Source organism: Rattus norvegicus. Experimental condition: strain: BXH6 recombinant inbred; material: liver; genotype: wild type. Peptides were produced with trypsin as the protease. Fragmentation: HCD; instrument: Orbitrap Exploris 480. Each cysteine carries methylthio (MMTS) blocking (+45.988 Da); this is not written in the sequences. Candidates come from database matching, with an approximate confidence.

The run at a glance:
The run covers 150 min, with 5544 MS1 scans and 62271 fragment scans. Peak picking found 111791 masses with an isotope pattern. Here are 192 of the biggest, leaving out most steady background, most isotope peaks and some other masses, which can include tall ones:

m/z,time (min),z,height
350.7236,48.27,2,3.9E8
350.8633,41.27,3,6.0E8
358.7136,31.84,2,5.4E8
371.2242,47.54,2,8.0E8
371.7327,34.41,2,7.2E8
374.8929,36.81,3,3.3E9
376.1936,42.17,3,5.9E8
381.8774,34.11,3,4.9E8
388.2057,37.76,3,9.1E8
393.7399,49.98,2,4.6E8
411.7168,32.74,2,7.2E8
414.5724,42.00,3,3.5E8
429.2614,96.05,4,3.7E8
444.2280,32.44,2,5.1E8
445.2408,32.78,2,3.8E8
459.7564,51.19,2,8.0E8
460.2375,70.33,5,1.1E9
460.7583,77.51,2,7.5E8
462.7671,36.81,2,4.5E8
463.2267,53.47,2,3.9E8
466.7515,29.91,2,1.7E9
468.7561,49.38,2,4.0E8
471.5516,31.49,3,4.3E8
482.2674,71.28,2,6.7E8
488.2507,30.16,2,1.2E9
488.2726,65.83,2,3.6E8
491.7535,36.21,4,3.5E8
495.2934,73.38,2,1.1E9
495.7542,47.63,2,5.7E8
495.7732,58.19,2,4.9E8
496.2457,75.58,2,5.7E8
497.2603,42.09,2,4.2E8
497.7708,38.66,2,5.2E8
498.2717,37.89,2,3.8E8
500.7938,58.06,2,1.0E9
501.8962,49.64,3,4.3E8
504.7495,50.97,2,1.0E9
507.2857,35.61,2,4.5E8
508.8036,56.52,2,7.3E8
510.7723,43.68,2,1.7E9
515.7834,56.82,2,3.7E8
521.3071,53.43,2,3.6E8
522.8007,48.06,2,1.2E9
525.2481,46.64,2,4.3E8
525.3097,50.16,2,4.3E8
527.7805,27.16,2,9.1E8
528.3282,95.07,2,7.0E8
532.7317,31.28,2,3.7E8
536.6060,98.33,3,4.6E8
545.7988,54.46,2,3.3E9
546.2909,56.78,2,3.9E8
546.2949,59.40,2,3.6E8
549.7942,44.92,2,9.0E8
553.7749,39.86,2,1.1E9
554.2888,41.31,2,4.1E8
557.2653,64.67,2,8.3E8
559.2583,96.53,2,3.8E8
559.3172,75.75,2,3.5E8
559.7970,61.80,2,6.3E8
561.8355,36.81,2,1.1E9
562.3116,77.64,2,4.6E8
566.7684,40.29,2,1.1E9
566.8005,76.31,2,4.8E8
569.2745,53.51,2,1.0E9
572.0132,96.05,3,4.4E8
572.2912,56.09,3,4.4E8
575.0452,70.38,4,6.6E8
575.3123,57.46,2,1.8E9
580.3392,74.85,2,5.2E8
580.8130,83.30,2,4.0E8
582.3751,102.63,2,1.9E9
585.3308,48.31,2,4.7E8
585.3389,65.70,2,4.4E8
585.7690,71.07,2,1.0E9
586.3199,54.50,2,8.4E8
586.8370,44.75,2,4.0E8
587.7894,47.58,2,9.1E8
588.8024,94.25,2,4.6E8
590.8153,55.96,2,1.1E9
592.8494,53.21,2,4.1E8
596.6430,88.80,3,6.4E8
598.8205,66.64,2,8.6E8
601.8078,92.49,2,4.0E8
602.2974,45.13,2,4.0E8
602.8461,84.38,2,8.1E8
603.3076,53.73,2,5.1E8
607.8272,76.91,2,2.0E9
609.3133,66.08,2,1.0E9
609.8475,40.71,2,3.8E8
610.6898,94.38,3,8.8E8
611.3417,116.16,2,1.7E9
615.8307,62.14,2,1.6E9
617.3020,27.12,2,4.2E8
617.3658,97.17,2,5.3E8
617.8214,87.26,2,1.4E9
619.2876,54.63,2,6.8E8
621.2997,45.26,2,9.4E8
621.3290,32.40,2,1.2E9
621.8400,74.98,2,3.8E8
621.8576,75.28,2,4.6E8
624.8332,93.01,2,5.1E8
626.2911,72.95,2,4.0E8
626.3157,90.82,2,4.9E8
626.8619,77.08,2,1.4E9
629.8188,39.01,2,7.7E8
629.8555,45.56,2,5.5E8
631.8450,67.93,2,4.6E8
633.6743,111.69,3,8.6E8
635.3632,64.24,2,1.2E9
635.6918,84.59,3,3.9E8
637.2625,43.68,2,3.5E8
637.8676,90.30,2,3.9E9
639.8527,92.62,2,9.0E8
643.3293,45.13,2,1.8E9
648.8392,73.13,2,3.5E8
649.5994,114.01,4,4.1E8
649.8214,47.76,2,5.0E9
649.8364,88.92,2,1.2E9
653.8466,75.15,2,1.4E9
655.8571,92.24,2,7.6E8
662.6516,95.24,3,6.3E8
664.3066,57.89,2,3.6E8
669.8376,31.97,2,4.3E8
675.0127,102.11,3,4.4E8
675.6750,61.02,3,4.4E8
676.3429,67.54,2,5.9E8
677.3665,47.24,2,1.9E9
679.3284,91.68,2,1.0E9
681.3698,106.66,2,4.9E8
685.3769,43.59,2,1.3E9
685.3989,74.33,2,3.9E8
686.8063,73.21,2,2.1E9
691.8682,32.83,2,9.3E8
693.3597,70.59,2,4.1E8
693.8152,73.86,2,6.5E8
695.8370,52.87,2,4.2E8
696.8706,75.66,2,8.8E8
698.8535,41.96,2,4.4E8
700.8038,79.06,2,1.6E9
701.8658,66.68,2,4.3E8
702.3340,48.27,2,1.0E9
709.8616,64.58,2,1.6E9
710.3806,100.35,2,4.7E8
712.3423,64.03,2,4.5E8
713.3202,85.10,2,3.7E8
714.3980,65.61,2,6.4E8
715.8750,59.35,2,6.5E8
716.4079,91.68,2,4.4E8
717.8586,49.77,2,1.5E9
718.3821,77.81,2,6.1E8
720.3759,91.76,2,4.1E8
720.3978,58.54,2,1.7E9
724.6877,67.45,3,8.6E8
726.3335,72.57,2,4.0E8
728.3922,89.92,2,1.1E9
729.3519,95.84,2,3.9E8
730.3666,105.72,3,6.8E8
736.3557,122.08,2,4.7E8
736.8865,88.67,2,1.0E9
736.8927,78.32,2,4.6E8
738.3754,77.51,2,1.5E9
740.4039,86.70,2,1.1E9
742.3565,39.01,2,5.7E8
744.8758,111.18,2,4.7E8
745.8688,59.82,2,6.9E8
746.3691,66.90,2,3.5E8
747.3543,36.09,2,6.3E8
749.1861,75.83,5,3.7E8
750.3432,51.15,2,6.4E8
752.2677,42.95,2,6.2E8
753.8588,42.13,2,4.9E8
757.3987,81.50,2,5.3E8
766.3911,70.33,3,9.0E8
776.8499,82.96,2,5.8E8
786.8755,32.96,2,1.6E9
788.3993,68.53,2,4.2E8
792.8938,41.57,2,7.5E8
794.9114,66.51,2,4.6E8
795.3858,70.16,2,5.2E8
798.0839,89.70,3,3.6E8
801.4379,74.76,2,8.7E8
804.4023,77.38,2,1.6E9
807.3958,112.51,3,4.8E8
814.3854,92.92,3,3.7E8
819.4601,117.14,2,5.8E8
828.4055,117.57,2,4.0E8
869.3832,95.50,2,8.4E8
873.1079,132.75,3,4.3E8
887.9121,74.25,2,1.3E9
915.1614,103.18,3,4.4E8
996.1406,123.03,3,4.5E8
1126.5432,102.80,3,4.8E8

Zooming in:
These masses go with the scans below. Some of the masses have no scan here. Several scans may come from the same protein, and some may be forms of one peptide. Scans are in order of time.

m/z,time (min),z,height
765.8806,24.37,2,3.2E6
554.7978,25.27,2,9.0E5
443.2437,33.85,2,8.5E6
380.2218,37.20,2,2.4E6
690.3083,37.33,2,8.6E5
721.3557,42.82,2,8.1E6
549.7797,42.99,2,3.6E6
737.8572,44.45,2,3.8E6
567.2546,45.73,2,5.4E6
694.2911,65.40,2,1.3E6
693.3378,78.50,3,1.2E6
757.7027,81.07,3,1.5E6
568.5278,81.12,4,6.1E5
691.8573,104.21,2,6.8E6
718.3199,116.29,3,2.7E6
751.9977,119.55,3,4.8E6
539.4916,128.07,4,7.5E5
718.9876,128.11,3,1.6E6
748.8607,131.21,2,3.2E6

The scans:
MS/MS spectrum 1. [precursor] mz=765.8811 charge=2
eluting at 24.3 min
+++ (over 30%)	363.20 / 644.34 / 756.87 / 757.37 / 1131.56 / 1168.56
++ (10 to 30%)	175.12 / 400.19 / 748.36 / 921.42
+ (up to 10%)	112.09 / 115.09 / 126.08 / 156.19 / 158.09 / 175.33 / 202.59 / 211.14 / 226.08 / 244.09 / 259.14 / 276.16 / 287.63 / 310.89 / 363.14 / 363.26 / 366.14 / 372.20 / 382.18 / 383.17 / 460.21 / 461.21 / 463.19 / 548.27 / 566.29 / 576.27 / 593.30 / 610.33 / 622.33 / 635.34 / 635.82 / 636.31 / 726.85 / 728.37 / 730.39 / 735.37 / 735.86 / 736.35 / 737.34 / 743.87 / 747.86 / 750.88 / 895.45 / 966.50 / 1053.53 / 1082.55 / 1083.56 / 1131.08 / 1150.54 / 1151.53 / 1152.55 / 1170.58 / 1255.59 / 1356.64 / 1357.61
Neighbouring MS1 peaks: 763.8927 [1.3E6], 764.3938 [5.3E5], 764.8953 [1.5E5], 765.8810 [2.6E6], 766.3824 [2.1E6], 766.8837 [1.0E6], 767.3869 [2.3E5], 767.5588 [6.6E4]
Ions assigned: 757.37 is prec-NH3++; 756.87 is prec-H2O++; 644.34 is y12++; 363.20 is y3; 1168.56 is b11; 1131.56 is y11; 400.19 is b3; 921.42 is y9; 175.12 is y1; 610.33 is b5; 1356.64 is b13; 383.17 is b3-NH3; 1151.53 is b11-NH3; 966.50 is b9; 1053.53 is b10; 158.09 is y1-NH3; 1255.59 is b12; 593.30 is b5-NH3; 382.18 is b3-H2O; 276.16 is y2; 372.20 is a3; 635.82 is y12-NH3++; 112.09 is imm(R-NH3); 1150.54 is b11-H2O; 737.34 is y7; 566.29 is y11++; 576.27 is b11-NH3++; 211.14 is PL internal; 460.21 is y4-H2O; 259.14 is y2-NH3; 226.08 is b2-H2O; 244.09 is b2
Likeliest peptide: QDRPLPSTASDSTR 99%
Protein: Sterol O-acyltransferase 2 (Soat2, Q7TQM4)

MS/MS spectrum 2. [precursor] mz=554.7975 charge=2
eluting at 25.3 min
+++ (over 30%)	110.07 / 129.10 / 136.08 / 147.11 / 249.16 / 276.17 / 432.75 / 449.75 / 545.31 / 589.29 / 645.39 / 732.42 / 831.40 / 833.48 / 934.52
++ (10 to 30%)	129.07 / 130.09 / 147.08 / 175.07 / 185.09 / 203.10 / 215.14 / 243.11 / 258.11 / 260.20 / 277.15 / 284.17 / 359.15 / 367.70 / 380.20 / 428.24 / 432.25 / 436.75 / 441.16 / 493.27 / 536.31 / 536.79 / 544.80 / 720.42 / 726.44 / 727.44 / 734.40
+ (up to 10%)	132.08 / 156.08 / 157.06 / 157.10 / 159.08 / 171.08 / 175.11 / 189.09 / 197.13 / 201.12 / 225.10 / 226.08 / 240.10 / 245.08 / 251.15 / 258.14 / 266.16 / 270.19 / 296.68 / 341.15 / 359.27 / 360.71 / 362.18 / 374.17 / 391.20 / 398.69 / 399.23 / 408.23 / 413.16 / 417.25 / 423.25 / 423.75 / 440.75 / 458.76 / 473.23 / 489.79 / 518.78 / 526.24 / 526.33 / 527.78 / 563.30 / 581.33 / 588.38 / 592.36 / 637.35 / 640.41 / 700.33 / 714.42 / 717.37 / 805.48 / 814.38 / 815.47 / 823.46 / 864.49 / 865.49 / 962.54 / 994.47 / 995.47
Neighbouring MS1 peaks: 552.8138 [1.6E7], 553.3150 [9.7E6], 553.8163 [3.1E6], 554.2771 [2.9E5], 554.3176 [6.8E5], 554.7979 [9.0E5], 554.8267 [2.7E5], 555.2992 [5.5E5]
Ions assigned: 732.42 is y7; 833.48 is y8; 147.11 is y1; 645.39 is y6; 934.52 is y9; 129.10 is y1-H2O; 831.40 is b9-H2O; 175.07 is b2; 258.11 is b3-H2O; 147.08 is a2; 130.09 is y1-NH3; 359.15 is b4-H2O; 260.20 is y2; 408.23 is y8-H2O++; 588.38 is y5; 359.27 is y3; 714.42 is y7-H2O; 157.06 is b2-H2O; 458.76 is y9-H2O++; 374.17 is SGTQ internal; 417.25 is y8++; 815.47 is y8-H2O
Likeliest peptide: SSTTSGTQVLK 99%
Protein: Integrin subunit alpha 5 (Itga5, A0A0G2K1E2)

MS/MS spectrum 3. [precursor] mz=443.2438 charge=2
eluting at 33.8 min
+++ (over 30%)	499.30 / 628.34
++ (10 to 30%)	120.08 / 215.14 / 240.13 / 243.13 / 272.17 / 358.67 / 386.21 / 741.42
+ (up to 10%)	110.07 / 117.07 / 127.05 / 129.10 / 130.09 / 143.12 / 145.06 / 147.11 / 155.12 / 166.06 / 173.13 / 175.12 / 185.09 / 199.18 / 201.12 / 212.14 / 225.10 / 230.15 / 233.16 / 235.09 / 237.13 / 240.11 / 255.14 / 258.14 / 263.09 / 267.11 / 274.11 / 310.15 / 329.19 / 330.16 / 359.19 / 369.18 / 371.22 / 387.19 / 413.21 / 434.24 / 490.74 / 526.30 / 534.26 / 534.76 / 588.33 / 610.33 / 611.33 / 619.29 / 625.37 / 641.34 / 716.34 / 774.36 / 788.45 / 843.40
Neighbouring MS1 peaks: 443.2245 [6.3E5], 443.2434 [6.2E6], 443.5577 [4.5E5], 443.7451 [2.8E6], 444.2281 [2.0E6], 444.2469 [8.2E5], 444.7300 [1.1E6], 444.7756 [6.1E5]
Ions assigned: 628.34 is y5; 499.30 is y4; 386.21 is y3; 240.13 is b3-H2O; 741.42 is y6; 272.17 is y2; 243.13 is IE internal; 215.14 is IE-CO internal; 610.33 is y5-H2O; 173.13 is SI-CO internal; 255.14 is y2-NH3; 175.12 is y1; 117.07 is a2; 145.06 is b2; 258.14 is b3; 371.22 is y6++; 387.19 is b4; 201.12 is SI internal; 230.15 is a3; 434.24 is prec-H2O++; 127.05 is b2-H2O; 330.16 is SIE internal
Likeliest peptide: GSIEINPR 99%
Protein: Quinone oxidoreductase (Cryz, Q6AYT0)

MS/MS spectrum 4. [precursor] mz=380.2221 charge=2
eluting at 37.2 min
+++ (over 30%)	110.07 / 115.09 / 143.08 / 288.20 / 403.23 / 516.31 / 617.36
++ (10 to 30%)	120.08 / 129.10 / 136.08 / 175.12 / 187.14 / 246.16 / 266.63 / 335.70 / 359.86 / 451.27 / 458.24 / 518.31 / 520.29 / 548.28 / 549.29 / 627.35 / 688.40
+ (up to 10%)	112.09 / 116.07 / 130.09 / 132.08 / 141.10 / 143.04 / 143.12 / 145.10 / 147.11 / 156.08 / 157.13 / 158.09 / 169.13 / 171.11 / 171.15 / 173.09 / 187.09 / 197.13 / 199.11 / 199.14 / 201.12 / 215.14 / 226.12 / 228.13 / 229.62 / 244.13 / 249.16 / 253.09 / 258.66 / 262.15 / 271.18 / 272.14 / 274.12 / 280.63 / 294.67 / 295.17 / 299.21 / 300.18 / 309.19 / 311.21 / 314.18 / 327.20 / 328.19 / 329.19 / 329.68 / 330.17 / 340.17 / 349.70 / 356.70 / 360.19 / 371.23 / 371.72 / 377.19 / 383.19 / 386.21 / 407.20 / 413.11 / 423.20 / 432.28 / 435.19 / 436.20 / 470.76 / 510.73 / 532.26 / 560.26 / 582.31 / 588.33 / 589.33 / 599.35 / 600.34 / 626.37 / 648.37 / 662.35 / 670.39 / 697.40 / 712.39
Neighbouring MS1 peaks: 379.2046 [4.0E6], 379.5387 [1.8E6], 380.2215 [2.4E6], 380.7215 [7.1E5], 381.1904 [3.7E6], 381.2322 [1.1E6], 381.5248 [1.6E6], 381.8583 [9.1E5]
Ions assigned: 288.20 is y2; 617.36 is y5; 115.09 is a2; 403.23 is y3; 143.08 is b2; 516.31 is y4; 175.12 is y1; 335.70 is y6-H2O++; 187.14 is TL-CO internal; 688.40 is y6; 670.39 is y6-H2O; 197.13 is TL-H2O internal; 215.14 is TL internal; 244.13 is b3; 271.18 is y2-NH3; 158.09 is y1-NH3; 173.09 is AT internal; 309.19 is y5++; 300.18 is y5-H2O++; 226.12 is b3-H2O; 145.10 is AT-CO internal; 258.66 is y4++; 599.35 is y5-H2O; 386.21 is y3-NH3; 330.17 is TLD internal; 112.09 is imm(R-NH3); 600.34 is y5-NH3
Likeliest peptide: AATLDLR 99%
Protein: 5-phosphohydroxy-L-lysine phospho-lyase (Phykpl, A0A8J8XD81)

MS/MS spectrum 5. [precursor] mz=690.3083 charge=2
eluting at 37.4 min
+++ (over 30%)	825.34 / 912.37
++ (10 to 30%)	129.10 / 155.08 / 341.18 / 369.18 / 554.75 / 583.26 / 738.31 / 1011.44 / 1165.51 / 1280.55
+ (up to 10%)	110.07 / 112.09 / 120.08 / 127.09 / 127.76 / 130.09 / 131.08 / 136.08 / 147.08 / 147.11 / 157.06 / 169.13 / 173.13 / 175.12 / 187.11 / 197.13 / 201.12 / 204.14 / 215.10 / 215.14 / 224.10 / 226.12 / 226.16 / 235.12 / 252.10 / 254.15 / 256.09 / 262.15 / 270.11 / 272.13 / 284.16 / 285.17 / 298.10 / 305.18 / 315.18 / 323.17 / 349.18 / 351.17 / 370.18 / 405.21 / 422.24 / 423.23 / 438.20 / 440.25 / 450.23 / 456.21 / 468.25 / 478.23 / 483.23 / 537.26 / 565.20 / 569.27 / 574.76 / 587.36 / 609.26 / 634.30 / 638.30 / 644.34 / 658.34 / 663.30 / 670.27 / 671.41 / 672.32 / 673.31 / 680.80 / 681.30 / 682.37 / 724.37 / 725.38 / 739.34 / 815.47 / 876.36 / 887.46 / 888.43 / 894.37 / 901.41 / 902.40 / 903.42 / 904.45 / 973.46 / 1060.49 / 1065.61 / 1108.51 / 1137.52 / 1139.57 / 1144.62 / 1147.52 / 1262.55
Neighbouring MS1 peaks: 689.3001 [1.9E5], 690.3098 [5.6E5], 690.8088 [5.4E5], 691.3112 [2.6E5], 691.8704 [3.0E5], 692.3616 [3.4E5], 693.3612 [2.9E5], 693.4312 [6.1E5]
Ions assigned: 912.37 is y8; 825.34 is y7; 1011.44 is y9; 554.75 is y10++; 155.08 is GP internal; 1165.51 is y11; 738.31 is y6; 583.26 is y11++; 341.18 is a4; 1280.55 is y12; 369.18 is b4; 609.26 is y5; 902.40 is b9; 169.13 is PV-CO internal; 175.12 is y1; 254.15 is GPV internal; 270.11 is DGP internal; 127.09 is GP-CO internal; 351.17 is b4-H2O; 681.30 is prec-H2O++; 215.10 is b2; 187.11 is a2; 478.23 is y4; 197.13 is PV internal; 349.18 is y3; 1108.51 is y10; 440.25 is a5; 272.13 is b3; 894.37 is y8-H2O; 1147.52 is y11-H2O; 1262.55 is y12-H2O; 468.25 is b5; 574.76 is y11-NH3++; 537.26 is b6-H2O; 450.23 is b5-H2O; 112.09 is imm(R-NH3); 284.16 is PVS internal; 262.15 is y2
Likeliest peptide: VDGPVSSEMESSR 99%
Protein: Melanoma inhibitory activity protein 2 (Mia2, A0A8I5ZSK4)

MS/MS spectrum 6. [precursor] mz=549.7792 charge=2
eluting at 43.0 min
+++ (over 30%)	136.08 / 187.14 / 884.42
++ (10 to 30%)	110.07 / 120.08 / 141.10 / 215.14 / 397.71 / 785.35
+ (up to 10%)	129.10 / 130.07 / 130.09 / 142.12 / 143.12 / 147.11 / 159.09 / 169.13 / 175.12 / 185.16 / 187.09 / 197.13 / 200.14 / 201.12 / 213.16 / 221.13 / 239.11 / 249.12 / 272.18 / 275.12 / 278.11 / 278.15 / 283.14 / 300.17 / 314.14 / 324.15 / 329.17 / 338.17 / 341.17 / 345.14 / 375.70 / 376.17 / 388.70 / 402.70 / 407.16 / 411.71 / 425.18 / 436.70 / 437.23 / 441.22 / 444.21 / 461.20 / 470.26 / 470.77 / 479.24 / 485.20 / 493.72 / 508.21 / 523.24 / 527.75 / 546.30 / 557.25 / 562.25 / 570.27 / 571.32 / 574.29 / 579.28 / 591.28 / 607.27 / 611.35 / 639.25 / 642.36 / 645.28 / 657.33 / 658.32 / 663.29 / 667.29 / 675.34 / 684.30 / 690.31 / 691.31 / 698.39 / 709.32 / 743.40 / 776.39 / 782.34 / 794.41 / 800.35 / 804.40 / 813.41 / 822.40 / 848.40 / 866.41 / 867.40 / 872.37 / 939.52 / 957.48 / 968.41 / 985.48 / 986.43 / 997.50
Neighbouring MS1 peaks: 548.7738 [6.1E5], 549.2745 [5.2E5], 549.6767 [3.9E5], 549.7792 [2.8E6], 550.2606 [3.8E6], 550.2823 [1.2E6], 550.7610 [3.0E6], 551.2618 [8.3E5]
Ions assigned: 187.14 is a2; 884.42 is y7; 136.08 is imm(Y); 215.14 is b2; 785.35 is y6; 684.30 is y5; 147.11 is y1; 441.22 is y3; 197.13 is b2-H2O; 129.10 is y1-H2O; 444.21 is VTNE internal; 278.15 is y2; 201.12 is VT internal; 345.14 is TNE internal; 508.21 is TNEY internal; 185.16 is IV-CO internal; 866.41 is y7-H2O; 130.09 is y1-NH3; 407.16 is NEY internal; 997.50 is y8; 213.16 is IV internal
Likeliest peptide: TIVTNEYMK 99%
Protein: Phosphatidylinositol transfer protein beta isoform (Pitpnb, P53812)

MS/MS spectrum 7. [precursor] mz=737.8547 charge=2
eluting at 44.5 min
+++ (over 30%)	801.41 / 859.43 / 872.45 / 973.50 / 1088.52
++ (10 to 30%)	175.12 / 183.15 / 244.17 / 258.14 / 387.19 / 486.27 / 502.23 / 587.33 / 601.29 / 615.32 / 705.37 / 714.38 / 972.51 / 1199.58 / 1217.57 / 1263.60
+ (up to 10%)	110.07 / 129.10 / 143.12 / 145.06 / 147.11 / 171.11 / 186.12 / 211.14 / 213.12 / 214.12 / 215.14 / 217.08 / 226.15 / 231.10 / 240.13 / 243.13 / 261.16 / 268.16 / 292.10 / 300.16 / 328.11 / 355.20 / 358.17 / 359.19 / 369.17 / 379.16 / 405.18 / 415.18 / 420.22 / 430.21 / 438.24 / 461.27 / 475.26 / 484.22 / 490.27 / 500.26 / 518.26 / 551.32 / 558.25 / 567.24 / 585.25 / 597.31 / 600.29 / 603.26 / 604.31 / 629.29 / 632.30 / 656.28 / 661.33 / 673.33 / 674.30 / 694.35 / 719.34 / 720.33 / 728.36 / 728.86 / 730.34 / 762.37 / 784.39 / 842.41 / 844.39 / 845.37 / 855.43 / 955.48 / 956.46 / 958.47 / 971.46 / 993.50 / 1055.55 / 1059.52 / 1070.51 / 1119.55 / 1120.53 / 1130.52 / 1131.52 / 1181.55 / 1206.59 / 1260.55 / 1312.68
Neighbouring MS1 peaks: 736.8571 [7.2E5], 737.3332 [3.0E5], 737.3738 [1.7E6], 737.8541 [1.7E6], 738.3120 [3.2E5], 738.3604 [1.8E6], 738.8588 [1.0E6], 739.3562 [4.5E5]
Ions assigned: 801.41 is y7; 1088.52 is y10; 872.45 is y8; 973.50 is y9; 258.14 is b3; 1217.57 is y11; 244.17 is y2; 601.29 is y5; 714.38 is y6; 486.27 is y4; 387.19 is b4; 243.13 is LE internal; 355.20 is y3-NH3; 359.19 is a4; 1070.51 is y10-H2O; 603.26 is b6; 585.25 is b6-H2O; 171.11 is GL internal; 147.11 is y1; 656.28 is b7-H2O; 674.30 is b7; 129.10 is y1-H2O; 145.06 is b2; 369.17 is b4-H2O; 240.13 is b3-H2O; 215.14 is LE-CO internal; 226.15 is y2-H2O; 855.43 is y8-NH3; 143.12 is GL-CO internal; 300.16 is GLE internal; 784.39 is y7-NH3; 955.48 is y9-H2O; 217.08 is DT internal
Likeliest peptide: SGLEDTASLDNQPK 99%
Protein: Melanoma inhibitory activity protein 2 (Mia2, A0A8I5ZSK4)

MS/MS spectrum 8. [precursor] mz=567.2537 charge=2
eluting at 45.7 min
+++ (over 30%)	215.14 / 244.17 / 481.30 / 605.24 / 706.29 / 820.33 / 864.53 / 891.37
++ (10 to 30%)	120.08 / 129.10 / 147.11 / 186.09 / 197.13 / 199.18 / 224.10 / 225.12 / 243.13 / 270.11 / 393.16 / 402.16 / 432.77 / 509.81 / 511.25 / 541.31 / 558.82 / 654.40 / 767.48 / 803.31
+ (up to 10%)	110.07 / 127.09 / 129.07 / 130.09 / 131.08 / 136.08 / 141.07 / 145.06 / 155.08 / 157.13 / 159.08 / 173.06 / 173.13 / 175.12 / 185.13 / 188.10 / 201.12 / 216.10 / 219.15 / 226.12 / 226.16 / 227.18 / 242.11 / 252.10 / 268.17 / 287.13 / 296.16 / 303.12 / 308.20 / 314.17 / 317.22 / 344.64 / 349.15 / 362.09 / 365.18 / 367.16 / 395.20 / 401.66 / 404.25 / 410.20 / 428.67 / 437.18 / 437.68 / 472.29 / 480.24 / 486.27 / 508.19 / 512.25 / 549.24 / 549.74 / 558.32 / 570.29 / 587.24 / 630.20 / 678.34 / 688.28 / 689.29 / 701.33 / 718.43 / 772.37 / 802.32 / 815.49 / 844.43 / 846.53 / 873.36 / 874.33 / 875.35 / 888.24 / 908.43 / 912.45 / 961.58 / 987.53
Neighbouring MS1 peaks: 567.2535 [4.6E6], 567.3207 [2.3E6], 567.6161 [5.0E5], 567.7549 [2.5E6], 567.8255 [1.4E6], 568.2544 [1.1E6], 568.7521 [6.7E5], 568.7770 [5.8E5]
Ions assigned: 215.14 is a2; 605.24 is y5; 891.37 is y8; 820.33 is y7; 244.17 is y2; 706.29 is y6; 243.13 is b2; 147.11 is y1; 393.16 is y3; 803.31 is y7-NH3; 186.09 is AN internal; 402.16 is y7-NH3++; 129.10 is y1-H2O; 511.25 is b5-H2O; 225.12 is b2-H2O; 216.10 is NT internal; 401.66 is y7-H2O++; 802.32 is y7-H2O; 437.18 is y8-H2O++; 130.09 is y1-NH3; 344.64 is y6-H2O++; 508.19 is y4; 296.16 is b3-H2O; 873.36 is y8-H2O; 437.68 is y8-NH3++; 287.13 is ANT internal; 362.09 is PDC internal; 157.13 is LA-CO internal; 688.28 is y6-H2O; 303.12 is y5++; 185.13 is LA internal; 226.16 is y2-H2O; 188.10 is NT-CO internal; 314.17 is b3; 410.20 is b4-H2O; 587.24 is y5-H2O
Likeliest peptide: ELANTPDCPK 99%
Protein: Phosphatidylinositol transfer protein beta isoform (Pitpnb, P53812)

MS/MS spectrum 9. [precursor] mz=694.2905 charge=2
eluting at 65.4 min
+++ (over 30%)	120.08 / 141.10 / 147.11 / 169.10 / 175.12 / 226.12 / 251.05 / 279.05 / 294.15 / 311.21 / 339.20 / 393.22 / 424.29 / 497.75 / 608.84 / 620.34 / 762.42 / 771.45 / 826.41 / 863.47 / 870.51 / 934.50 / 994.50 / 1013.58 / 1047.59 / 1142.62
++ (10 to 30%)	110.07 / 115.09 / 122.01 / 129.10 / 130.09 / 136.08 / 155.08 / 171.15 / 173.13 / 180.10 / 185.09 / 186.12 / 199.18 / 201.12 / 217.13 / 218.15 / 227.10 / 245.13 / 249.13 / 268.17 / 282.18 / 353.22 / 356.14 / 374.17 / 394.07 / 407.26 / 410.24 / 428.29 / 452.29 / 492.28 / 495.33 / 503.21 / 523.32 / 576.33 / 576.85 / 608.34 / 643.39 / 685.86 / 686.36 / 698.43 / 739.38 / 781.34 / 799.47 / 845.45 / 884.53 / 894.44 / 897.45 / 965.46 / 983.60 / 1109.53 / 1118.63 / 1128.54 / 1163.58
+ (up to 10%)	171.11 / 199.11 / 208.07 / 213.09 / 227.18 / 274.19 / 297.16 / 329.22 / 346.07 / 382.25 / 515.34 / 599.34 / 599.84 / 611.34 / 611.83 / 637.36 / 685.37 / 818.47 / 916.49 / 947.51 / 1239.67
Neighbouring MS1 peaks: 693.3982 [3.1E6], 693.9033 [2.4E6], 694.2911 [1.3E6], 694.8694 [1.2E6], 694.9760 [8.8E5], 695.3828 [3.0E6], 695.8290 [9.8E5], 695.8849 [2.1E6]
Ions assigned: 994.50 is y9; 497.75 is y9++; 826.41 is y7; 251.05 is a2; 147.11 is y1; 279.05 is b2; 897.45 is y8; 1109.53 is y10; 129.10 is y1-H2O; 394.07 is b3; 739.38 is y6; 136.08 is imm(Y); 130.09 is y1-NH3; 122.01 is a1; 218.15 is y2; 201.12 is y2-NH3
Likeliest peptide: CEDPASYMQVAK 99%
Protein: Proton-coupled zinc antiporter SLC30A1 (Slc30a1, Q62720)
Likely also present: LGPALATGNVVVM[+15.9949]K, 2+, precursor 693.40. Ions: 171.11 is b2; 268.17 is b3; 294.15 is y2; 339.20 is b4; 393.22 is y3; 452.29 is b5; 492.28 is y4; 523.32 is b6; 762.42 is y7; 863.47 is y8; 934.50 is y9; 1047.59 is y10; 1118.63 is y11

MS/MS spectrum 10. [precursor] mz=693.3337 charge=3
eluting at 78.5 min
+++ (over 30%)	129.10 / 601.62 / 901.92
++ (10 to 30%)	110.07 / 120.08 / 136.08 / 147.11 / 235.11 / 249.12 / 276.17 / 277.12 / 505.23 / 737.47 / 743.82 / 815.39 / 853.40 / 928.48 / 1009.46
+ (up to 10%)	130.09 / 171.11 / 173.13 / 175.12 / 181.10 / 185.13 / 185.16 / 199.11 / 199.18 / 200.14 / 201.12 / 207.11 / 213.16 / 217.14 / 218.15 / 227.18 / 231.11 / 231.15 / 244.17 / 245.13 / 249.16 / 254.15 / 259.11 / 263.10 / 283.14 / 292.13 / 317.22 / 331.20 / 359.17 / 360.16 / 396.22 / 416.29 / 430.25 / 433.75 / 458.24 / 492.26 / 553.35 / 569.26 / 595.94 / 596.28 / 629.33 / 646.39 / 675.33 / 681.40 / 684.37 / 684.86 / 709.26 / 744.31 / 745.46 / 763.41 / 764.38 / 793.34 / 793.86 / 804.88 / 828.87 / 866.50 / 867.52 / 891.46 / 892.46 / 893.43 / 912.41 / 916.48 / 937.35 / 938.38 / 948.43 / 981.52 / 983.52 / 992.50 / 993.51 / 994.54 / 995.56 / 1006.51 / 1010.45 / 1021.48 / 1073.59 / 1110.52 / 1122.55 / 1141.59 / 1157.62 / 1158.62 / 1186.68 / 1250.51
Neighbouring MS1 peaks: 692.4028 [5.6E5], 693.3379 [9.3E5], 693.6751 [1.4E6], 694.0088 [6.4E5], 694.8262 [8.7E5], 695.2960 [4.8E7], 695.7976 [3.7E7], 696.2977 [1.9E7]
Ions assigned: 129.10 is y1-H2O; 901.92 is y16++; 601.62 is y16+++; 120.08 is imm(F); 276.17 is b2; 147.11 is y1; 853.40 is y15++; 110.07 is imm(H); 317.22 is y3; 218.15 is y2; 553.35 is y5; 569.26 is y15+++; 130.09 is y1-NH3; 981.52 is y9; 201.12 is y2-NH3; 433.75 is y8++; 804.88 is y14++; 681.40 is y6; 200.14 is y2-H2O; 416.29 is y4
Likeliest peptide: FKPPMCFSLDNAQHVVAK 90%
Protein: 5-phosphohydroxy-L-lysine phospho-lyase (Phykpl, A0A8J8XD81)

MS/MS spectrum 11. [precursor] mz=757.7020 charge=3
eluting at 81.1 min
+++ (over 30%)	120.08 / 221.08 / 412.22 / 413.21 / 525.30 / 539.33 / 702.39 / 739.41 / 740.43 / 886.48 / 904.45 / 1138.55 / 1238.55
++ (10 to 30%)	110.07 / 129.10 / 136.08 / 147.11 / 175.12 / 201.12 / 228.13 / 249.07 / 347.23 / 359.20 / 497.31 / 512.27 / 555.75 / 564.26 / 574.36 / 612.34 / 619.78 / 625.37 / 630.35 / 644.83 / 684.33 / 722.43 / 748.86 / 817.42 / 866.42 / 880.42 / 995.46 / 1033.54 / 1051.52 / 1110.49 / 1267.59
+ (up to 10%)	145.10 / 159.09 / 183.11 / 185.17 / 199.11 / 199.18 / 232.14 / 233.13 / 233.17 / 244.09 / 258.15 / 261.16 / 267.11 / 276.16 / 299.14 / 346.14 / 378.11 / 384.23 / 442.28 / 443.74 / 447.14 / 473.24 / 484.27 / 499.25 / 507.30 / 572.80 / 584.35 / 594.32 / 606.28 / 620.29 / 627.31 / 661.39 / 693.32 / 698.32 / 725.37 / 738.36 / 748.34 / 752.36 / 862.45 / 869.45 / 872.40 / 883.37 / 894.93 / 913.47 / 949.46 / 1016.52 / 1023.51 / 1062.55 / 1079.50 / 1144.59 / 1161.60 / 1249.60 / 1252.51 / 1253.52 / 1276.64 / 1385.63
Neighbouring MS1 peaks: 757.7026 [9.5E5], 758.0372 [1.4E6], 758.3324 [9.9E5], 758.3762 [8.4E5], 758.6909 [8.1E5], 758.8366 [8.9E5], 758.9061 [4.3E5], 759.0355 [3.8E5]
Ions assigned: 120.08 is imm(F); 886.48 is y7; 413.21 is y3; 739.41 is y6; 1238.55 is b10; 512.27 is b4; 110.07 is imm(H); 1033.54 is y8; 1110.49 is b9; 228.13 is b2; 129.10 is y1-H2O; 555.75 is b9++; 880.42 is b14++; 625.37 is y5; 866.42 is b7; 995.46 is b8; 619.78 is b10++; 147.11 is y1; 1385.63 is b11; 869.45 is y7-NH3; 258.15 is y2-H2O; 572.80 is y9-NH3++; 1161.60 is y9; 1079.50 is y17++; 443.74 is y7++; 693.32 is b11++; 276.16 is y2; 738.36 is b6; 484.27 is a4; 1144.59 is y9-NH3; 1016.52 is y8-NH3; 1276.64 is y10
Likeliest peptide: LNFHPEQEDQFFNLVHEK 99%
Protein: FAST kinase domain-containing protein 4 (Tbrg4, Q5M9G9)

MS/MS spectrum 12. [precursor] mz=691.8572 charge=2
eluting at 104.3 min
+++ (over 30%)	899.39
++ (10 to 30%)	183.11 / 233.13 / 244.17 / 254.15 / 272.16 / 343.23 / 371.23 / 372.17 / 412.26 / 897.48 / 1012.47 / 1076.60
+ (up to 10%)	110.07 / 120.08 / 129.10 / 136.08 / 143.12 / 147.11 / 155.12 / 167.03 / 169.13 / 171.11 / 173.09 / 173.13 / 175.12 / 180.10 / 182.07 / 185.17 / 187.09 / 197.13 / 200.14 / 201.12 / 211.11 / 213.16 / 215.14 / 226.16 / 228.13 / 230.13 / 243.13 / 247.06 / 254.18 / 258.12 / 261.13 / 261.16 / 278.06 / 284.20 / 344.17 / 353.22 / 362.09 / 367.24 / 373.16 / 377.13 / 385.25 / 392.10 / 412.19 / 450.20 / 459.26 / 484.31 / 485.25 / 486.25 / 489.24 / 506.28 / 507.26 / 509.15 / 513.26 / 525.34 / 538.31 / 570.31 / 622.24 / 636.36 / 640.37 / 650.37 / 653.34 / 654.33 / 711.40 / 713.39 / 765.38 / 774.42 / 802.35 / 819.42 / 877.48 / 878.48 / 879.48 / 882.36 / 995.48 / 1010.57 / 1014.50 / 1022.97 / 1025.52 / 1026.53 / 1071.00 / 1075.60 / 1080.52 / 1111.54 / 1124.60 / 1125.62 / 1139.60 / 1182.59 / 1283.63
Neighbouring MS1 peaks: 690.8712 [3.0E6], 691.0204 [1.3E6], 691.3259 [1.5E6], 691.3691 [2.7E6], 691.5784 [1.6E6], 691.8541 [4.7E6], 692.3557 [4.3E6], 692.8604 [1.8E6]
Ions assigned: 899.39 is y7; 254.15 is b3-H2O; 371.23 is b4; 1012.47 is y8; 272.16 is b3; 343.23 is a4; 244.17 is a3; 183.11 is b2-H2O; 385.25 is TAVI internal; 1182.59 is y10; 120.08 is imm(F); 201.12 is b2; 450.20 is y7++; 1111.54 is y9; 173.13 is a2; 185.17 is VI-CO internal; 506.28 is y4; 802.35 is y6; 173.09 is TA internal; 213.16 is VI internal; 171.11 is AV internal; 175.12 is y1; 136.08 is imm(Y); 484.31 is b5; 143.12 is AV-CO internal; 653.34 is y5; 284.20 is AVI internal; 882.36 is y7-NH3; 489.24 is y4-NH3; 353.22 is b4-H2O; 247.06 is PC internal; 1283.63 is y11
Likeliest peptide: VTAVIPCFPYAR 99%
Protein: Ribose-phosphate pyrophosphokinase 1 (Prps1, P60892) (or a close relative)

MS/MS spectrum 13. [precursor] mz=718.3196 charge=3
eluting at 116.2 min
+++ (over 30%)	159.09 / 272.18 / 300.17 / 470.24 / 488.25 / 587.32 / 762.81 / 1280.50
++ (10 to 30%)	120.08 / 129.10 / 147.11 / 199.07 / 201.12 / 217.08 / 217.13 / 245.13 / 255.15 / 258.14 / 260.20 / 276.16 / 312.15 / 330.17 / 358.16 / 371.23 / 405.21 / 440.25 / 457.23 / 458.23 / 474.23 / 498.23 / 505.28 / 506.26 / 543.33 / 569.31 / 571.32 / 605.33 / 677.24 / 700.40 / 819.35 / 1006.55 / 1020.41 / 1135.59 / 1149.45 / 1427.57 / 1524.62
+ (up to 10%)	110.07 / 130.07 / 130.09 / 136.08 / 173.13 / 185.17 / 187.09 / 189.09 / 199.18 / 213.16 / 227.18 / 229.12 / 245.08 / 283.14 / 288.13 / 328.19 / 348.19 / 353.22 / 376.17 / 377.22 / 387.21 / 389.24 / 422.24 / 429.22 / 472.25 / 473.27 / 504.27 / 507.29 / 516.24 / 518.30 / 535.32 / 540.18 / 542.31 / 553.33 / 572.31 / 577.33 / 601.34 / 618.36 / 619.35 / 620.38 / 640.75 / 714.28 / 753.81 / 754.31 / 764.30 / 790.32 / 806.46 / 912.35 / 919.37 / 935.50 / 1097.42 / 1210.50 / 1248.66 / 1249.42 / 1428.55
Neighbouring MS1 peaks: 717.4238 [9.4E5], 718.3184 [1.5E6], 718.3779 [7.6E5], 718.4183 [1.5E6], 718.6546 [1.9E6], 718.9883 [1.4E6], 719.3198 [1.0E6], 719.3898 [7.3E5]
Ions assigned: 762.81 is y12++; 159.09 is imm(W); 488.25 is a4; 1280.50 is y10; 498.23 is b4-H2O; 120.08 is imm(F); 819.35 is y13++; 312.15 is b3-H2O; 1524.62 is y12; 1149.45 is y9; 1020.41 is y8; 147.11 is y1; 217.08 is b2; 258.14 is y2-H2O; 276.16 is y2; 199.07 is b2-H2O; 129.10 is y1-H2O; 1427.57 is y11; 677.24 is y5; 330.17 is b3; 187.09 is y3-H2O++; 714.28 is y11++; 754.31 is y12-NH3++; 540.18 is y4; 516.24 is b4; 790.32 is y6; 640.75 is y10++; 919.37 is y7; 189.09 is a2; 753.81 is y12-H2O++; 110.07 is imm(H); 376.17 is PFM internal; 130.09 is y1-NH3
Likeliest peptide: ESIWLPFMETELHCDEK 99%
Protein: Serine hydrolase RBBP9 (Rbbp9, O88350)

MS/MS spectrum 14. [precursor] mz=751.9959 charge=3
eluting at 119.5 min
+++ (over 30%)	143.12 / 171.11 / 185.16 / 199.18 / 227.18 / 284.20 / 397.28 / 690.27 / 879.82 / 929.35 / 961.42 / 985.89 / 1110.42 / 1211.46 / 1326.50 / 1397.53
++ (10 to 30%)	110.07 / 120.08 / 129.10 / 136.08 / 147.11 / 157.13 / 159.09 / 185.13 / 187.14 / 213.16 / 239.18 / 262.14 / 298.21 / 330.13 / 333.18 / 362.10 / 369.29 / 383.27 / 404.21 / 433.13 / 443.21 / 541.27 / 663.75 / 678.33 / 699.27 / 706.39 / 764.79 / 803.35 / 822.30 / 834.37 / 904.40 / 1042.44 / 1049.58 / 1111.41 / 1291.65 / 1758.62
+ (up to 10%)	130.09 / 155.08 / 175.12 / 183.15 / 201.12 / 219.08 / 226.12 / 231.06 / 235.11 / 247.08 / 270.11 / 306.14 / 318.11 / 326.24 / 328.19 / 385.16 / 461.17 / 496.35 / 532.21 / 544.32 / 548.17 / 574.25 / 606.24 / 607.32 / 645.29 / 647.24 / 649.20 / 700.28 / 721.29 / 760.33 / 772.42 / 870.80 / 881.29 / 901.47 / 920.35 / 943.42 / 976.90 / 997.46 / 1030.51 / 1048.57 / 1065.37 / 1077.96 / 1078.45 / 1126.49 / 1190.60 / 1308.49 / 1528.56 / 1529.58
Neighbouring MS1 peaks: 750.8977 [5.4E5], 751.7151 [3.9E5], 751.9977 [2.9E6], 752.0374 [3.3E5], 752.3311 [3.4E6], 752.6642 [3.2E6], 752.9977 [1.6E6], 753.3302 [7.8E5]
Ions assigned: 284.20 is b3; 171.11 is b2; 929.35 is y17++; 1326.50 is y12; 879.82 is y16++; 143.12 is a2; 1110.42 is y10; 961.42 is y9; 985.89 is y18++; 1211.46 is y11; 1397.53 is y13; 690.27 is y6; 199.18 is IL-CO internal; 227.18 is IL internal; 185.16 is LV-CO internal; 397.28 is b4; 330.13 is VDD internal; 362.10 is DDM internal; 147.11 is y1; 404.21 is y4; 822.30 is y15++; 803.35 is y7; 213.16 is LV internal; 541.27 is y5; 699.27 is y13++; 333.18 is y3; 298.21 is AIL internal; 764.79 is y14++; 110.07 is imm(H); 369.29 is a4; 185.13 is AI internal; 1758.62 is y16; 904.40 is y8; 129.10 is y1-H2O; 1042.44 is y19++; 262.14 is y2; 443.21 is LVDD internal; 157.13 is AI-CO internal; 663.75 is y12++; 1528.56 is y14; 920.35 is y17-H2O++; 1308.49 is y12-H2O; 318.11 is DMA internal; 247.08 is DM internal; 130.09 is y1-NH3; 606.24 is y11++; 328.19 is LVD internal; 461.17 is VDDM internal; 231.06 is DD internal; 326.24 is ILV internal; 219.08 is DM-CO internal; 976.90 is y18-H2O++; 1077.96 is y20++; 496.35 is b5; 943.42 is y9-H2O
Likeliest peptide: VAILVDDMADTCGTICHAADK 99%
Protein: Ribose-phosphate pyrophosphokinase 1 (Prps1, P60892) (or a close relative)

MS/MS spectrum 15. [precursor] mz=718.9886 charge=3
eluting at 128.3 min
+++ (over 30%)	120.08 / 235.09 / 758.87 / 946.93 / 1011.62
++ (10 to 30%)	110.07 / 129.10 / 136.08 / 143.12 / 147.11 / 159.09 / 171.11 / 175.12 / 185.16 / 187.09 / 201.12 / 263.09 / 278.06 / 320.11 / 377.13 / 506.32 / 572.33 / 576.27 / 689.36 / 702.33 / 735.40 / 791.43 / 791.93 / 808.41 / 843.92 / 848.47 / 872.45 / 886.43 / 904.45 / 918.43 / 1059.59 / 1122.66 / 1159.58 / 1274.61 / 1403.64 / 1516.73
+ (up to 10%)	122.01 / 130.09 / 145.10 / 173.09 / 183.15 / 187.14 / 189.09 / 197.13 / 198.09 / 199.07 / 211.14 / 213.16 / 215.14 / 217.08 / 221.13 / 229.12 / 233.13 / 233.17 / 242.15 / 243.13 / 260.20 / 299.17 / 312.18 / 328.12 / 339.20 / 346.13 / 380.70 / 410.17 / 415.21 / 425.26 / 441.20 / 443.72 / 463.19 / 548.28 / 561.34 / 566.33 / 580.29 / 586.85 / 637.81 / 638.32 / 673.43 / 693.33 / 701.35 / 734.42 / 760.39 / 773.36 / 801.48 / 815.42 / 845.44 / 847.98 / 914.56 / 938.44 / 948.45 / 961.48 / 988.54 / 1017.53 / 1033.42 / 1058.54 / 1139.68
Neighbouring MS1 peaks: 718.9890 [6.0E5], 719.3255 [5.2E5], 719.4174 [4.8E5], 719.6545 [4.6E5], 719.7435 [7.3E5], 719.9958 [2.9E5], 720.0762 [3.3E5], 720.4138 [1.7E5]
Ions assigned: 235.09 is a2; 946.93 is y15++; 120.08 is imm(F); 758.87 is y11++; 808.41 is y12++; 136.08 is imm(Y); 263.09 is b2; 872.45 is y6; 735.40 is y5; 278.06 is GCA internal; 843.92 is y13++; 175.12 is y1; 1403.64 is y10; 702.33 is y10++; 320.11 is b3; 143.12 is LG-CO internal; 185.16 is VI-CO internal; 377.13 is GCAV internal; 110.07 is imm(H); 572.33 is y4; 1274.61 is y9; 159.09 is imm(W); 918.43 is y14++; 171.11 is LG internal; 1516.73 is y11; 1159.58 is y8; 122.01 is a1; 1058.54 is y7; 213.16 is VI internal; 425.26 is y3; 637.81 is y9++; 328.12 is EDT-H2O internal; 215.14 is IE-CO internal; 312.18 is y2; 580.29 is y8++; 243.13 is IE internal; 346.13 is EDT internal; 693.33 is y10-H2O++; 199.07 is DT-H2O internal; 217.08 is DT internal; 189.09 is DT-CO internal
Likeliest peptide: CLGCAVIEDTWHYFLHR 99%
Protein: Methylsterol monooxygenase 1 (Msmo1, O35532)

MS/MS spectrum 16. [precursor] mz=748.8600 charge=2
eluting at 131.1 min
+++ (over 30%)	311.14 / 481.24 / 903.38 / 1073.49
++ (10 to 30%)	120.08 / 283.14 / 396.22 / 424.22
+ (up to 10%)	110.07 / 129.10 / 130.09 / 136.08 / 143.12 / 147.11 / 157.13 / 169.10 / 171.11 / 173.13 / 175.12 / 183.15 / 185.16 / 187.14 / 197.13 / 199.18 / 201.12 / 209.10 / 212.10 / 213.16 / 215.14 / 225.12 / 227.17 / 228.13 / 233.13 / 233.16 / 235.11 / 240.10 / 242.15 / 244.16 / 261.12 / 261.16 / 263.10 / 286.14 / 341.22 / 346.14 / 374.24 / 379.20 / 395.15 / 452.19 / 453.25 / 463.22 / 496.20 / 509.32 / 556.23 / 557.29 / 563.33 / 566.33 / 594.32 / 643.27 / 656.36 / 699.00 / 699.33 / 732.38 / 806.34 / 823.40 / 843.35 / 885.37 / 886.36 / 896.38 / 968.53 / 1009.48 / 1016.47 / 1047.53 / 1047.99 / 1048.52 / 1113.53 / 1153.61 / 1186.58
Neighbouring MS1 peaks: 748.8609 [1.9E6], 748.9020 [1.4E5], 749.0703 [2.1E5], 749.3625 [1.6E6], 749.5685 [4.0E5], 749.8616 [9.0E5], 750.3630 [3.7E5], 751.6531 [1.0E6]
Ions assigned: 903.38 is y7; 481.24 is b6; 1073.49 is y9; 311.14 is b4; 424.22 is b5; 283.14 is a4; 120.08 is imm(F); 396.22 is a5; 136.08 is imm(Y); 1016.47 is y8; 453.25 is a6; 175.12 is y1; 452.19 is y7++; 643.27 is y5; 886.36 is y7-NH3; 240.10 is b3; 261.12 is PY internal; 1186.58 is y10; 496.20 is y4; 233.13 is PY-CO internal; 806.34 is y6; 212.10 is a3; 171.11 is LG internal; 885.37 is y7-H2O; 143.12 is LG-CO internal; 242.15 is ALG internal; 395.15 is y3; 463.22 is b6-H2O
Likeliest peptide: [-17.0265]-QGAALGIPYFTACR 99%
Protein: Quinone oxidoreductase (Cryz, Q6AYT0)

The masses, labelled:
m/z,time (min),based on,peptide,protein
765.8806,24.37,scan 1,QDRPLPSTASDSTR,Soat2
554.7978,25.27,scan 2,SSTTSGTQVLK,Itga5
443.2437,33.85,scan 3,GSIEINPR,Cryz
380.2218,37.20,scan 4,AATLDLR,Phykpl
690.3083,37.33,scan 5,VDGPVSSEMESSR,Mia2
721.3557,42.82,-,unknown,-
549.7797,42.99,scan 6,TIVTNEYMK,Pitpnb
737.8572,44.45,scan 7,SGLEDTASLDNQPK,Mia2
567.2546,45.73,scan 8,ELANTPDCPK,Pitpnb
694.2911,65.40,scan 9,CEDPASYMQVAK,Slc30a1
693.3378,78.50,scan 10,FKPPMCFSLDNAQHVVAK,Phykpl
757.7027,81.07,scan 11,LNFHPEQEDQFFNLVHEK,Tbrg4
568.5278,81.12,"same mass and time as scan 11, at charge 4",LNFHPEQEDQFFNLVHEK,Tbrg4
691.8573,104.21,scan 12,VTAVIPCFPYAR,Prps1 (or a close relative)
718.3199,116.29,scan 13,ESIWLPFMETELHCDEK,Rbbp9
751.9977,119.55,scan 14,VAILVDDMADTCGTICHAADK,Prps1 (or a close relative)
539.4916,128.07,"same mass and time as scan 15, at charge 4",CLGCAVIEDTWHYFLHR,Msmo1
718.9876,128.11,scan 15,CLGCAVIEDTWHYFLHR,Msmo1
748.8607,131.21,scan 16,[-17.0265]-QGAALGIPYFTACR,Cryz

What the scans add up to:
- Scans 3 and 16: 2 peptides of Quinone oxidoreductase (Cryz, Q6AYT0). These scans cover residues 125-138 and 250-257 of its 329 residues.
- Scans 4 and 10: 2 peptides of 5-phosphohydroxy-L-lysine phospho-lyase (Phykpl, A0A8J8XD81). These scans cover residues 9-15 and 411-428 of its 481 residues.
- Scans 5 and 7: 2 peptides of Melanoma inhibitory activity protein 2 (Mia2, A0A8I5ZSK4). These scans cover residues 901-914 and 1253-1265 of its 1405 residues.
- Scans 6 and 8: 2 peptides of Phosphatidylinositol transfer protein beta isoform (Pitpnb, P53812). These scans cover residues 96-104 and 180-189 of its 271 residues.
- Scans 12 and 14: 2 peptides of Ribose-phosphate pyrophosphokinase 1 (Prps1, P60892). These scans cover residues 85-96 and 215-235 of its 318 residues. Each could also come from a close relative.